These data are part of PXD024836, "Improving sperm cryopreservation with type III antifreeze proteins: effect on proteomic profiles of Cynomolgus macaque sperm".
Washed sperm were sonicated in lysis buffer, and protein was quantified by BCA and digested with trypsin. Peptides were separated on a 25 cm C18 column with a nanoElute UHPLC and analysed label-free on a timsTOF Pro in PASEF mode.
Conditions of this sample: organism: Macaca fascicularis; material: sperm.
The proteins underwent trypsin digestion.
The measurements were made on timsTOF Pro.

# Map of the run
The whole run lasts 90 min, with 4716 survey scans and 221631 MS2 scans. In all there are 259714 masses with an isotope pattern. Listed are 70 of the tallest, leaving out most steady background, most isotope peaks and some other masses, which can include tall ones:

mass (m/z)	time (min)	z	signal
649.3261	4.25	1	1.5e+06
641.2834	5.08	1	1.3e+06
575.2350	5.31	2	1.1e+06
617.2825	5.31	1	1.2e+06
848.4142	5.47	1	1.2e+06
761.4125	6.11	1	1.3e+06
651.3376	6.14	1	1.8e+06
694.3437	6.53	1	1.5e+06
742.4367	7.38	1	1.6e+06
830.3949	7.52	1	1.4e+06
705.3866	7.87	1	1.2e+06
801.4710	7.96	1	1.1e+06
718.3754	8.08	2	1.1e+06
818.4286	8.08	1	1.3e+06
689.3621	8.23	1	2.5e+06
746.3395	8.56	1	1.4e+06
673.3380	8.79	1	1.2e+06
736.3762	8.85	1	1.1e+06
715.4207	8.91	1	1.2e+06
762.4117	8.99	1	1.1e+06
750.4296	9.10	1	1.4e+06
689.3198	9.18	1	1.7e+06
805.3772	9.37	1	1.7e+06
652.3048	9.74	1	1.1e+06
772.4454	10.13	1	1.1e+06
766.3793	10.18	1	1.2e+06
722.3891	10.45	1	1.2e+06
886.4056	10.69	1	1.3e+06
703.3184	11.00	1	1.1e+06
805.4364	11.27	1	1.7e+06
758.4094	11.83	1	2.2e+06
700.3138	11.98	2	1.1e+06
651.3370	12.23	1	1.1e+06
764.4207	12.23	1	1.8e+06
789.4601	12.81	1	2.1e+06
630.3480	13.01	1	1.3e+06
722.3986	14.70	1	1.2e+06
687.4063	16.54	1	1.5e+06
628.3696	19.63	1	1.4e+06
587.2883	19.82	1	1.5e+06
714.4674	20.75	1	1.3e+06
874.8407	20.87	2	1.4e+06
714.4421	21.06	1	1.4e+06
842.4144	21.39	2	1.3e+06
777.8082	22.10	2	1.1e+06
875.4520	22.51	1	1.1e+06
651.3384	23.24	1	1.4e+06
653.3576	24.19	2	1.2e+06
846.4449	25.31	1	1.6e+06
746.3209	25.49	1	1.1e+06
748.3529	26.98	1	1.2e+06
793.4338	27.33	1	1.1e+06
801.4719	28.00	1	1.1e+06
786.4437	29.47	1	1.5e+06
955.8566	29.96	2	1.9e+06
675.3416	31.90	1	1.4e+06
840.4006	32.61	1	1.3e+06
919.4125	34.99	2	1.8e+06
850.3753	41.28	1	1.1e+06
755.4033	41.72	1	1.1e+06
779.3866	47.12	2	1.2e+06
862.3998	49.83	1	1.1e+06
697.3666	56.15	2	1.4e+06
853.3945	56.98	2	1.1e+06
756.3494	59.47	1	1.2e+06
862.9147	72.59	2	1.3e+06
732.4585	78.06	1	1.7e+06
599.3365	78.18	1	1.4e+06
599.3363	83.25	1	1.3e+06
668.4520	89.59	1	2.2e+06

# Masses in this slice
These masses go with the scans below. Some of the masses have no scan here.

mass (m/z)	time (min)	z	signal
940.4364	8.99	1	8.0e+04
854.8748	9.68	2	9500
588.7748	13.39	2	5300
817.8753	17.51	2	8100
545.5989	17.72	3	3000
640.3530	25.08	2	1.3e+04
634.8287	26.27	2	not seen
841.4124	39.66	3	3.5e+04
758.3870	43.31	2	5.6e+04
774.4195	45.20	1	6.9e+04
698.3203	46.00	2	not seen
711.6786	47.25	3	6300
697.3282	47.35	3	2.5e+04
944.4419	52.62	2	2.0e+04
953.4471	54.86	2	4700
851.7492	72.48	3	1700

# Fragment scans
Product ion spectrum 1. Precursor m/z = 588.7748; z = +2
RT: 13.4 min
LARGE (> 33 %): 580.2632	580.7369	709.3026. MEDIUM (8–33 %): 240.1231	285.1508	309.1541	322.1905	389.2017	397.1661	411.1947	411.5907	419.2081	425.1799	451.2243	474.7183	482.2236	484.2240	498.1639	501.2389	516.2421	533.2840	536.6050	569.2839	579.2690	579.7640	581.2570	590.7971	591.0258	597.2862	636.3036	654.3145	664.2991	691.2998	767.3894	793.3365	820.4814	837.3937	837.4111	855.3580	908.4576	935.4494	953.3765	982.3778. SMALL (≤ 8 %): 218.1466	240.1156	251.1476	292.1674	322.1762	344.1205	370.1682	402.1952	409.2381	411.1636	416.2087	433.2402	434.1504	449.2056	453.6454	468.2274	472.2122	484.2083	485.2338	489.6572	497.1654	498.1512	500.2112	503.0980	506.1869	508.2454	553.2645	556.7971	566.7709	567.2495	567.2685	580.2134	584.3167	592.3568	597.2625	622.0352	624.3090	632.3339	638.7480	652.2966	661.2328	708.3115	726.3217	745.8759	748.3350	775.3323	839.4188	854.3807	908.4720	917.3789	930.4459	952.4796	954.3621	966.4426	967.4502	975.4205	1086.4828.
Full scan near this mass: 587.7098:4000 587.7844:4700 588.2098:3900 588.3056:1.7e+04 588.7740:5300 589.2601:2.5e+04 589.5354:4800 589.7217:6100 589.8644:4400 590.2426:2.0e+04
Ions assigned: 322.1905 y2 +FR, 451.2243 y3 +E, 580.2632 y4 +E, 709.3026 y5 +E, 837.4111 y6 +K, 419.2081 y6++, 966.4426 y7 +E, 597.2862 b5, 726.3217 b6 +E, 855.3580 b7 +E, 691.2998 y5-H2O, 474.7183 y7-H2O++, 579.2690 b5-H2O, 708.3115 b6-H2O, 569.2839 a5, 579.7640 prec-H2O++, 967.4502 y7 iso1
Peptide matches:
* (pyro)-QVEKEEEFR (0.99)

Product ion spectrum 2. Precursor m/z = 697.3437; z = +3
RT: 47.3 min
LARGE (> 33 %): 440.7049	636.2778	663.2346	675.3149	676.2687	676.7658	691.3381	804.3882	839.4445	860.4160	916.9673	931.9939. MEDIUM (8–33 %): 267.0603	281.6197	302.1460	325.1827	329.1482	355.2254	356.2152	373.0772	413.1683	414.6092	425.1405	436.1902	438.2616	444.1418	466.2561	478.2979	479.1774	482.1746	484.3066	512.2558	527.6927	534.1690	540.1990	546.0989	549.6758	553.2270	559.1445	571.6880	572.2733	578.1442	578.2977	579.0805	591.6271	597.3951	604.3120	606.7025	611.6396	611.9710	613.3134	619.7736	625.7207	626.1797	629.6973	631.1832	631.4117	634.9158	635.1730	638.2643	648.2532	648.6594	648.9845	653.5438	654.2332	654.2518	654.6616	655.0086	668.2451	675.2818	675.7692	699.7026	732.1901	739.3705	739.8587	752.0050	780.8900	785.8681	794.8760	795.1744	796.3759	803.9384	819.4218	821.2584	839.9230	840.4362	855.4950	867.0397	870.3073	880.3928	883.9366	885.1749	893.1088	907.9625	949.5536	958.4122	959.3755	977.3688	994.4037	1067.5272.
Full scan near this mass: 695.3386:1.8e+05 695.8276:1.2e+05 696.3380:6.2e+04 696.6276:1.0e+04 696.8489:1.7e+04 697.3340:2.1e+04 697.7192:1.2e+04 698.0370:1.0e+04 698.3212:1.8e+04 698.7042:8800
Ions assigned: 636.2778 y5, 994.4037 y8 +DDK, 675.3149 y11++ +LIE, 739.3705 y12++ +K, 860.4160 y14++ +IE, 916.9673 y15++ +L, 613.3134 b5, 553.2270 y9-H2O++, 794.8760 y13-H2O++, 907.9625 y15-H2O++, 466.2561 b4-H2O, 949.5536 b8-H2O, 819.4218 b14-H2O++, 883.9366 b15-NH3++, 691.3381 prec-H2O+++, 356.2152 int. LIE, 484.3066 int. LIEK
Peptide matches:
* EQLIEKLIEDDKNSQC(cam)K (0.80)

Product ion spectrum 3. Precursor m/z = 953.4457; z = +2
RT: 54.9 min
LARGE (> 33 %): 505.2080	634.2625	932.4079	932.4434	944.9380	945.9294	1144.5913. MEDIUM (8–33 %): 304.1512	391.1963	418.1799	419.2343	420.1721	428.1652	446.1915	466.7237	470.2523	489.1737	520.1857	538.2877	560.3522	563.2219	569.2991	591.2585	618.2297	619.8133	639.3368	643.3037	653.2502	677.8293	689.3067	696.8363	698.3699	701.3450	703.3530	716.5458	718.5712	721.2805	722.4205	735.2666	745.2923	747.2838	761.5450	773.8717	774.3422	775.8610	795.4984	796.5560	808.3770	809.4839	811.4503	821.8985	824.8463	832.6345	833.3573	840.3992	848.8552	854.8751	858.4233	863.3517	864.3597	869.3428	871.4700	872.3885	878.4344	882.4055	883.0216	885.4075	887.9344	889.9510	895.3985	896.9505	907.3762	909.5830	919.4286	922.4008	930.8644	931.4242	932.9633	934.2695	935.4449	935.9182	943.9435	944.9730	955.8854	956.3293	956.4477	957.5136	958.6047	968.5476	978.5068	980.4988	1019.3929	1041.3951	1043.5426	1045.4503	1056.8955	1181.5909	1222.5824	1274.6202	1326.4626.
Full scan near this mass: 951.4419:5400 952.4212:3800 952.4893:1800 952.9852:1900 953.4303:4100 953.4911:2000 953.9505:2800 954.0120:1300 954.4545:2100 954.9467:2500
Ions assigned: 722.4205 y6, 1043.5426 y9 +SSF, 1144.5913 y10 +T, 701.3450 y13++ +GAE, 887.9344 y16++ +K(carb)DS, 418.1799 b3 +MK(carb)D, 505.2080 b4 +S, 863.3517 b8, 470.2523 y8-NH3++, 745.2923 b7-NH3, 1019.3929 b10-H2O, 944.9380 prec-NH3++
Peptide matches:
* MK(carb)DSGAETSSFYSALLR (0.25)

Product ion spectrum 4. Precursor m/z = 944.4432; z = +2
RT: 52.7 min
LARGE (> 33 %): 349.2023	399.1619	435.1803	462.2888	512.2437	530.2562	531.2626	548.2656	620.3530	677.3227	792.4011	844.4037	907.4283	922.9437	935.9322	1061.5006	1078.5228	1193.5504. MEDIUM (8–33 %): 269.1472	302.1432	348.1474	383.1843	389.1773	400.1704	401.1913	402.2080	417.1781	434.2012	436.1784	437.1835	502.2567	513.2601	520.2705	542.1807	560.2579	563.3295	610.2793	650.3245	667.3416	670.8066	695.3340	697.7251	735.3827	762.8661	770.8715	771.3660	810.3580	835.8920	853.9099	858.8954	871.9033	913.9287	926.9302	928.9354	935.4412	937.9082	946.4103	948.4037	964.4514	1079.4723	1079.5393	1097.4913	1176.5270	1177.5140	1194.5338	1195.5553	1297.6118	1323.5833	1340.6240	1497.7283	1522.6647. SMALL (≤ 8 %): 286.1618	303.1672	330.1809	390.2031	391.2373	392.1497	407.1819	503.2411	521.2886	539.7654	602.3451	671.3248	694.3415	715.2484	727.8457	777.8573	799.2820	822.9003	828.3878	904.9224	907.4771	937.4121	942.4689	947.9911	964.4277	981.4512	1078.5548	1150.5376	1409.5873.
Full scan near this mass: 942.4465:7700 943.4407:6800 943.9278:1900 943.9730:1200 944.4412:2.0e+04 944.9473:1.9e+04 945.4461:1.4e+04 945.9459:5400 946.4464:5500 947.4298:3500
Ions assigned: 349.2023 y3 +TTK, 462.2888 y4 +I, 563.3295 y5 +T, 620.3530 y6 +G, 735.3827 y7 +D, 792.4011 y8 +G, 907.4283 y9 +D, 1078.5228 y10 +K(carb), 539.7654 y10++, 1193.5504 y11 +D, 1340.6240 y12 +F, 670.8066 y12++, 770.8715 y14++ +SL, 844.4037 y15++ +F, 348.1474 b3 +EAF, 435.1803 b4 +S, 548.2656 b5 +L, 695.3340 b6 +F, 810.3580 b7 +D, 981.4512 b8 +K(carb), 602.3451 y6-H2O, 1061.5006 y10-NH3, 531.2626 y10-NH3++, 1176.5270 y11-NH3, 1323.5833 y12-NH3, 835.8920 y15-NH3++, 417.1781 b4-H2O, 530.2562 b5-H2O, 677.3227 b6-H2O, 964.4277 b8-NH3, 1079.4723 b9-NH3, 1409.5873 b13-NH3, 1522.6647 b14-NH3, 520.2705 a5, 667.3416 a6, 935.4412 prec-H2O++, 935.9322 prec-NH3++, 434.2012 int. FDK(carb)
Peptide matches:
* EAFSLFDK(carb)DGDGTITTK (0.90)

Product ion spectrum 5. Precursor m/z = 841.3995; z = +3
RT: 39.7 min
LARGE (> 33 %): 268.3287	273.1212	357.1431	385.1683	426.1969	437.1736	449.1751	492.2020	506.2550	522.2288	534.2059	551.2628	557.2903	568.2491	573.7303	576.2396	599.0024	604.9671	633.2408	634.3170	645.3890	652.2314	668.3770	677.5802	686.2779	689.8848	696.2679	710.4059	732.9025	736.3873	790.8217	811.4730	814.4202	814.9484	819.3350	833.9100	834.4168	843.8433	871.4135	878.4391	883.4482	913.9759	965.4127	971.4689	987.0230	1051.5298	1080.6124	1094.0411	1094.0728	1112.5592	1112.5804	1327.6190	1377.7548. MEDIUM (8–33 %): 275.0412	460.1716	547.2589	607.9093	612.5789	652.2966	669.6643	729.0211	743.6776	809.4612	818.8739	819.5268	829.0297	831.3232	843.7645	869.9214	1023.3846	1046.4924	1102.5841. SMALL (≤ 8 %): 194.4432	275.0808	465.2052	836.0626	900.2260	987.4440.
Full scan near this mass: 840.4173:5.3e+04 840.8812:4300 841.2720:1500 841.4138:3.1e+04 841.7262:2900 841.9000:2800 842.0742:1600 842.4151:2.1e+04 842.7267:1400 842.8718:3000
Ions assigned: 710.4059 y5, 809.4612 y6 +V, 1080.6124 y9 +LAS, 1377.7548 y12 +PEA, 732.9025 y13++ +S, 814.4202 y14++ +Y, 913.9759 y16++ +AQ, 696.2679 b6
Peptide matches:
* YMESNAAQYSPEALASVQK(carb)HVR (0.40)

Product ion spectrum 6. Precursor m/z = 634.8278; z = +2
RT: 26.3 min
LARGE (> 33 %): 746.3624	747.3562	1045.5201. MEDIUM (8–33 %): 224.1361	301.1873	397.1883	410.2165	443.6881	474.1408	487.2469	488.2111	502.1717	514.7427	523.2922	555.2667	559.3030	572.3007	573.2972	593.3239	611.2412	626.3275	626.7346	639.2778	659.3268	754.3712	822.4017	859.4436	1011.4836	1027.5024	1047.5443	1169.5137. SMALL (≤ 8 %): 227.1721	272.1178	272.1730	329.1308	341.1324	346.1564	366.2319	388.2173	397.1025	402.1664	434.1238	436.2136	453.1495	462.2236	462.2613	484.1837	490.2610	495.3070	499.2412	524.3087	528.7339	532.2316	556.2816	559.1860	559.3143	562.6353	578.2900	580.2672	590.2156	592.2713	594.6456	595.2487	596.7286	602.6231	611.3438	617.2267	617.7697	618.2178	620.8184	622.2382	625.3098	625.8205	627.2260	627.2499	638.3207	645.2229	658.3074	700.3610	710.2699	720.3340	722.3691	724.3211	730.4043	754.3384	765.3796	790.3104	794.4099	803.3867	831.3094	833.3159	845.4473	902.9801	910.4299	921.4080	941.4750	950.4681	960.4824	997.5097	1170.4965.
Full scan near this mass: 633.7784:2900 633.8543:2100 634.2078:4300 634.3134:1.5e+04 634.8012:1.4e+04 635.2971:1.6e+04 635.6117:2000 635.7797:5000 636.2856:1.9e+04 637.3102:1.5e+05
Ions assigned: no assignments
Peptide matches: none found

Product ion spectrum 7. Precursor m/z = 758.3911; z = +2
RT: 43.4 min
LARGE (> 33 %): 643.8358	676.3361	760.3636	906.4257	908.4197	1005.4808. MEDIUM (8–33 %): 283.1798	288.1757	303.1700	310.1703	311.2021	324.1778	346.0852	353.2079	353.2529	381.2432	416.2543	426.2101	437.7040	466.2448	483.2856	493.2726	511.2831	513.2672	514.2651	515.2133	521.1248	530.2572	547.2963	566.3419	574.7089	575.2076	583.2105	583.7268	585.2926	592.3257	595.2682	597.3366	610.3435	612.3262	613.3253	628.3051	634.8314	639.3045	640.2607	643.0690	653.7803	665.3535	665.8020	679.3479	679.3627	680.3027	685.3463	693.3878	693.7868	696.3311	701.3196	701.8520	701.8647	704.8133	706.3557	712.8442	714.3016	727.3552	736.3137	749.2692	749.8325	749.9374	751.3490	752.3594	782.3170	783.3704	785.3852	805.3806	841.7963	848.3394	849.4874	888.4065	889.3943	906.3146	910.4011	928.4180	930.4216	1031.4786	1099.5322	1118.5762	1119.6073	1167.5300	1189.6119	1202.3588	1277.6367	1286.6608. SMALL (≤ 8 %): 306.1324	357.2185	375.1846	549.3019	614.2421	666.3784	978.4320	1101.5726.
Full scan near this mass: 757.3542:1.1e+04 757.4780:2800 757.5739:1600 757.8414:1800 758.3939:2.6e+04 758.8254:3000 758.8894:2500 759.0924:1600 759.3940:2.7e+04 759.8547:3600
Ions assigned: 303.1700 y2 +QR, 416.2543 y3 +L, 547.2963 y4 +M, 676.3361 y5 +E, 805.3806 y6 +E, 906.4257 y7 +T, 1118.5762 y9 +LV, 1189.6119 y10 +A, 1286.6608 y11 +P, 643.8358 y11++, 679.3479 y12++ +A, 511.2831 b6, 610.3435 b7 +V, 888.4065 y7-H2O, 889.3943 y7-NH3, 634.8314 y11-H2O++, 493.2726 b6-H2O, 693.3878 b8-H2O, 483.2856 a6, 381.2432 int. PALV
Peptide matches:
* GTAPALVTEEMLQR (0.99)

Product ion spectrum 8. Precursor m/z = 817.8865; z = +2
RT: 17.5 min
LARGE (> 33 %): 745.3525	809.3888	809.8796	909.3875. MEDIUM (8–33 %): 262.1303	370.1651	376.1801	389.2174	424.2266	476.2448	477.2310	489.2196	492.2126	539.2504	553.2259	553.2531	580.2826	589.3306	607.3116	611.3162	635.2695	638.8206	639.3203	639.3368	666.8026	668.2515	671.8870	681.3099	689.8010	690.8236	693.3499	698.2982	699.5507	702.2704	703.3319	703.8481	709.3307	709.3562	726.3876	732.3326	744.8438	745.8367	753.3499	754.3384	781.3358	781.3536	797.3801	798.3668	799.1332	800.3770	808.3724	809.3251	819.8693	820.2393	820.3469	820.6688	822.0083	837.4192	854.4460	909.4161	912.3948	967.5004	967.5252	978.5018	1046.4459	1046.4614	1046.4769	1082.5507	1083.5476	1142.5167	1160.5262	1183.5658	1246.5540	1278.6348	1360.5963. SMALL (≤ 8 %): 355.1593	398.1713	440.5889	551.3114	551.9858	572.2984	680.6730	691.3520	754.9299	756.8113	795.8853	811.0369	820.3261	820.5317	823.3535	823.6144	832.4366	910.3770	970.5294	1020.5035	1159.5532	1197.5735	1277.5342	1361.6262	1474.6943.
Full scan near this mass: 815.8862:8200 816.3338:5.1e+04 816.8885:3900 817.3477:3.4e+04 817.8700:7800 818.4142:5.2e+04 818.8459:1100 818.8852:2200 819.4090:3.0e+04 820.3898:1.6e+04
Ions assigned: 389.2174 y3 +NQK, 476.2448 y4 +S, 589.3306 y5 +I, 726.3876 y6 +H, 854.4460 y7 +Q, 967.5252 y8 +L, 1082.5507 y9 +D, 638.8206 y11++ +GH, 703.3319 y12++ +E, 553.2259 b6, 668.2515 b7 +D, 781.3536 b8 +L, 909.4161 b9 +Q, 1046.4614 b10 +H, 1159.5532 b11 +I, 580.2826 b11++, 744.8438 b14++ +SNQ, 572.2984 y5-NH3, 709.3562 y6-NH3, 837.4192 y7-NH3, 745.3525 y13-NH3++, 398.1713 b5-H2O, 1142.5167 b11-NH3, 753.3499 a8, 809.3888 prec-NH3++, 639.3203 y11++ iso1
Peptide matches:
* GATEGHDLQHISNQK (0.99)

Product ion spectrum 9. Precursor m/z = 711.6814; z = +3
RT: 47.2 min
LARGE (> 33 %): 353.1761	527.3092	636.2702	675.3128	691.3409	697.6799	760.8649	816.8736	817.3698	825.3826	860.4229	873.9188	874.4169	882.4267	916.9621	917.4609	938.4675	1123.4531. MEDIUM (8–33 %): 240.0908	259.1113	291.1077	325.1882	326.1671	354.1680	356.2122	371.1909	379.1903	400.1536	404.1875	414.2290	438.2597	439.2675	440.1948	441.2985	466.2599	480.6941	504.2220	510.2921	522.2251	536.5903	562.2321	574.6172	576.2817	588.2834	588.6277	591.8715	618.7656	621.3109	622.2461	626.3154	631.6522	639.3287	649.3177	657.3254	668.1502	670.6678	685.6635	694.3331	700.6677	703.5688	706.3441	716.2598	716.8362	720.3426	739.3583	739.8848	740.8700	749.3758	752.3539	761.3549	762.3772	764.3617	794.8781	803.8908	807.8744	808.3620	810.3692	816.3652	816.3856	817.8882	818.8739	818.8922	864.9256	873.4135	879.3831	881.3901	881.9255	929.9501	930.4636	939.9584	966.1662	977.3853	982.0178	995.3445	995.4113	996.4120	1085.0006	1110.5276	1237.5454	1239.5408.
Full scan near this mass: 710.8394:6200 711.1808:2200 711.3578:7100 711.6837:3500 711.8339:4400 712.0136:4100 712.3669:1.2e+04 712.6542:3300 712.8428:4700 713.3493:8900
Ions assigned: 522.2251 y4, 636.2702 y5 +N, 764.3617 y6 +K, 879.3831 y7 +D, 440.1948 y7++, 1123.4531 y9 +ED, 562.2321 y9++, 618.7656 y10++ +I, 675.3128 y11++ +L, 760.8649 y12++ +K(carb), 825.3826 y13++ +E, 881.9255 y14++ +I, 588.2834 y14+++, 938.4675 y15++ +L, 371.1909 b3 +EQL, 749.3758 b12++, 504.2220 y4-H2O, 977.3853 y8-NH3, 752.3539 y12-NH3++, 816.3856 y13-H2O++, 816.8736 y13-NH3++, 873.4135 y14-NH3++, 929.9501 y15-NH3++, 240.0908 b2-H2O, 353.1761 b3-H2O, 354.1680 b3-NH3, 466.2599 b4-H2O, 740.8700 b12-NH3++, 356.2122 int. LIE, 414.2290 int. IEK(carb), 527.3092 int. LIEK(carb), 817.3698 y13-NH3++ iso1, 873.9188 y14-NH3++ iso1, 874.4169 y14-NH3++ iso2
Peptide matches:
* EQLIEK(carb)LIEDDKNSQC(cam)K (0.90)

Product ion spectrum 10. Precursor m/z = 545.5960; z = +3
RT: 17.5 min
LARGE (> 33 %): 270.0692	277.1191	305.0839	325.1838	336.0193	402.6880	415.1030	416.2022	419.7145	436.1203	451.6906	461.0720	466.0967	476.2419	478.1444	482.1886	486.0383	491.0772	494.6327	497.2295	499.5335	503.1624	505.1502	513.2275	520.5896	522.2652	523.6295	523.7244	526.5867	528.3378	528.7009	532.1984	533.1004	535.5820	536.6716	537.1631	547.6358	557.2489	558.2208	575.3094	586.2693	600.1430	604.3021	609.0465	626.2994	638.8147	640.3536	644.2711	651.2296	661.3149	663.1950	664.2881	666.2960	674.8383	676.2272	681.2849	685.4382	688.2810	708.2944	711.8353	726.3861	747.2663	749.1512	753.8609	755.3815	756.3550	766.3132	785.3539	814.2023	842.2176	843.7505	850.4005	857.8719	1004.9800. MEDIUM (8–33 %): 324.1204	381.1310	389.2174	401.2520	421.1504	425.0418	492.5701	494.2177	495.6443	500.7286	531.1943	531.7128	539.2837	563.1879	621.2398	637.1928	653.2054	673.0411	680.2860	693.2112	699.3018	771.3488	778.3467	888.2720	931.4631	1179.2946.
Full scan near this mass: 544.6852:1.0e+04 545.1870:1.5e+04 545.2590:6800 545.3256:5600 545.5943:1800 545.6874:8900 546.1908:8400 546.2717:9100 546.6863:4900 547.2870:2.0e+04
The same neutral mass as scan 8, in a different charge state and at about the same time. Recurring here: that scan's y4, y6 and y11++.
Ions assigned: 476.2419 y4, 726.3861 y6 +HI, 638.8147 y11++, 753.8609 y13++ +TE, 526.5867 y14+++ +A, 277.1191 b6++, 523.7244 b10++
Peptide matches:
* GATEGHDLQHISNQK (0.60)

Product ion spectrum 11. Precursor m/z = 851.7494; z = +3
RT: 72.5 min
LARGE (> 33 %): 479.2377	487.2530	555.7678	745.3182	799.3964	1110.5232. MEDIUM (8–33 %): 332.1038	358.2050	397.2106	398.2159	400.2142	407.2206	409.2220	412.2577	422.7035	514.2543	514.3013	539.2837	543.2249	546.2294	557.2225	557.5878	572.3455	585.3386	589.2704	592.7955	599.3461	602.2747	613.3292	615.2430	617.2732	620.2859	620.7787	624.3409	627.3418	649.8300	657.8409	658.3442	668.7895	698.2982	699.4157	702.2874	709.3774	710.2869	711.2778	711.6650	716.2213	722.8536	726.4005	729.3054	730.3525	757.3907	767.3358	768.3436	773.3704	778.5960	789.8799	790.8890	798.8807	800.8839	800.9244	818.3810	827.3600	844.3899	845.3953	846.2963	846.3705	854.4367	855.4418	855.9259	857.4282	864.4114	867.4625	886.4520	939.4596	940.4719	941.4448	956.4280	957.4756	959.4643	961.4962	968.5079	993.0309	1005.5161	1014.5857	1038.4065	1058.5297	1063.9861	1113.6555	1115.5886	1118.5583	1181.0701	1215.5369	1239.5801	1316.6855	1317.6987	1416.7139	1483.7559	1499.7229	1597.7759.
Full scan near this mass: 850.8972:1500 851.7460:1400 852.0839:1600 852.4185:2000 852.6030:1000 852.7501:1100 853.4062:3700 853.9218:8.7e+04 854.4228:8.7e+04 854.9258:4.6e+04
Ions assigned: 397.2106 y4, 624.3409 y6 +QV, 1110.5232 y10, 555.7678 y10++, 1239.5801 y11 +E, 620.2859 y11++, 1499.7229 y13 +FL, 798.8807 y14++ +P, 855.4418 y15++ +L, 546.2294 b5, 617.2732 b6 +A, 745.3182 b7 +Q, 844.3899 b8 +V, 957.4756 b9 +L, 789.8799 y14-H2O++, 827.3600 b8-NH3, 939.4596 b9-H2O, 589.2704 a6, 400.2142 int. TAQV, 487.2530 int. PFLE, 845.3953 b8 iso1
Peptide matches:
* AC(cam)VNTAQVLPFLEPC(cam)TQQVLGAH (0.90)

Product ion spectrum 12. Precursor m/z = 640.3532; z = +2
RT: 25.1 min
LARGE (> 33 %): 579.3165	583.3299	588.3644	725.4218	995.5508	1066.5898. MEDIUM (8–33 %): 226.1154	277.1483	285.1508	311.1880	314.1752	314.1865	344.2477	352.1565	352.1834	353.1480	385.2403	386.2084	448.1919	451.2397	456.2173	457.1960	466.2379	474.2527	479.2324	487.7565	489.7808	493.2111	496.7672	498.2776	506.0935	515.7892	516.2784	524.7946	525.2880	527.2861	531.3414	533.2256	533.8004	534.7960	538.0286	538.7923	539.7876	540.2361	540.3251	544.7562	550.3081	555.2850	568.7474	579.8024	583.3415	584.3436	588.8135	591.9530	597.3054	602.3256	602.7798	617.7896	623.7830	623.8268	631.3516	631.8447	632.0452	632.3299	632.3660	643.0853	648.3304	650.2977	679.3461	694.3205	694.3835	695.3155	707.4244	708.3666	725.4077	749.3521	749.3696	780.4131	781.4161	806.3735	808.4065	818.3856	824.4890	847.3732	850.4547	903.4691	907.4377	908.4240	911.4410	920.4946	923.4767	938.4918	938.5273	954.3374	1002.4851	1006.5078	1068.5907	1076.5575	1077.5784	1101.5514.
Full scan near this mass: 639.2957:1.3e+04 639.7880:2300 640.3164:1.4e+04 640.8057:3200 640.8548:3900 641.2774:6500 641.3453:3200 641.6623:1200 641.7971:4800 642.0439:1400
Ions assigned: 531.3414 y5, 588.3644 y6 +G, 725.4218 y7 +H, 824.4890 y8 +V, 938.5273 y9 +N, 995.5508 y10 +G, 498.2776 y10++, 1066.5898 y11 +A, 533.8004 y11++, 583.3415 y12++ +V, 285.1508 b3 +NVA, 456.2173 b5 +GN, 555.2850 b6 +V, 749.3696 b8 +HG, 806.3735 b9 +G, 907.4377 b10 +T, 707.4244 y7-H2O, 524.7946 y11-H2O++, 525.2880 y11-NH3++, 1002.4851 b11-H2O, 527.2861 a6, 631.3516 prec-H2O++, 631.8447 prec-NH3++, 385.2403 int. GTIL
Peptide matches:
* NVAGNVHGGTILK (0.99)

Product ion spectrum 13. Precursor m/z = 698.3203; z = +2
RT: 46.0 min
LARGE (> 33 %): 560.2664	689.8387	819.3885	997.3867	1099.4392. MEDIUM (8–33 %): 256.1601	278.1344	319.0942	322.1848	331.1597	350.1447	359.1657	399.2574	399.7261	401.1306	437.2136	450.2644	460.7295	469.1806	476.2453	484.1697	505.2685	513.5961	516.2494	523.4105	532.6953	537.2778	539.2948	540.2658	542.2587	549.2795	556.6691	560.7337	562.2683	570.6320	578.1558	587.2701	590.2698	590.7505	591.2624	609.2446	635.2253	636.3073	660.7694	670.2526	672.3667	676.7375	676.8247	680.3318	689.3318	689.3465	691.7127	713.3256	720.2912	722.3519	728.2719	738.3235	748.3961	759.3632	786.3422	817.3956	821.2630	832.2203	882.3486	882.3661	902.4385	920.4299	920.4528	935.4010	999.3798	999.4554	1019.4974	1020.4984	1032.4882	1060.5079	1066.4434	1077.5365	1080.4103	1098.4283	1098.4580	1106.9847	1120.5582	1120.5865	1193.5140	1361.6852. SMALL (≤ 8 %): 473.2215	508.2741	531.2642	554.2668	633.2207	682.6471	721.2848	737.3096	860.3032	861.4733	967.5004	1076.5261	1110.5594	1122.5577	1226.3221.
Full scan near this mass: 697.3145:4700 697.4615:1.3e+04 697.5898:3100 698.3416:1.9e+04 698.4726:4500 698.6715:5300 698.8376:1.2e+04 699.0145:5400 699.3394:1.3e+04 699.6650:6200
Ions assigned: 609.2446 y5, 882.3661 y7 +WS, 997.3867 y8 +D, 1098.4283 y9 +T, 399.2574 b4, 902.4385 b8, 1080.4103 y9-H2O, 1193.5140 y10-H2O, 999.4554 b9-H2O, 689.3318 prec-H2O++, 1099.4392 y9 iso1
Peptide matches:
* ALLTDWSDDTMK (0.75)

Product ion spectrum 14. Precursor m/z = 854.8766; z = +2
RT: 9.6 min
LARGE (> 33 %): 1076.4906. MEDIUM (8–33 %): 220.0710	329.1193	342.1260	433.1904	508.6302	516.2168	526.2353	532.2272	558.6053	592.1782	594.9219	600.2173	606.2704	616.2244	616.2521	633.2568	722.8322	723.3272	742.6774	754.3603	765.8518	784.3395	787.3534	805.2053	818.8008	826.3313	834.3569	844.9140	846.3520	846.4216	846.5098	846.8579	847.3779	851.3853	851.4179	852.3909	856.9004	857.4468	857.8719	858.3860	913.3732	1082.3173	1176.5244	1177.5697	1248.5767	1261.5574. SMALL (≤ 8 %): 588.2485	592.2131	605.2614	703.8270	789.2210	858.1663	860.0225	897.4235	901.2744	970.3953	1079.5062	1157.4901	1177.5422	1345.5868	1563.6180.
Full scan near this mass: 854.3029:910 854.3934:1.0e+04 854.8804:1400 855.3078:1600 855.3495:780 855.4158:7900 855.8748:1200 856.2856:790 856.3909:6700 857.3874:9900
Ions assigned: 723.3272 y6, 851.3853 y7 +Q, 1076.4906 y9 +PQ, 1177.5422 y10 +T, 1248.5767 y11 +A, 633.2568 b6, 834.3569 y7-NH3, 1345.5868 y12-NH3, 722.8322 y13-NH3++, 765.8518 y14-H2O++, 329.1193 b3-H2O, 616.2244 b6-NH3, 220.0710 a2, 605.2614 a6, 846.3520 prec-NH3++, 846.8579 prec-NH3++ iso1
Peptide matches:
* C(cam)SVNATPQQMSQTEK (0.90)

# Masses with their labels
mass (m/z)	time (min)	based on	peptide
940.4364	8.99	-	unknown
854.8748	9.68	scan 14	C(cam)SVNATPQQMSQTEK
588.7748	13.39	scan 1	(pyro)-QVEKEEEFR
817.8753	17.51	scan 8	GATEGHDLQHISNQK
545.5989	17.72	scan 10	GATEGHDLQHISNQK (uncertain)
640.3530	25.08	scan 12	NVAGNVHGGTILK
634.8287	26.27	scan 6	unknown
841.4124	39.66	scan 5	YMESNAAQYSPEALASVQK(carb)HVR (only a guess)
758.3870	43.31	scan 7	GTAPALVTEEMLQR
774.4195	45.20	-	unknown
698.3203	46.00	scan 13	ALLTDWSDDTMK (uncertain)
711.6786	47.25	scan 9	EQLIEK(carb)LIEDDKNSQC(cam)K
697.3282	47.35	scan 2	EQLIEKLIEDDKNSQC(cam)K (uncertain)
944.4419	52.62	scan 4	EAFSLFDK(carb)DGDGTITTK
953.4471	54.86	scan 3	MK(carb)DSGAETSSFYSALLR (only a guess)
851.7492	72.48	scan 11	AC(cam)VNTAQVLPFLEPC(cam)TQQVLGAH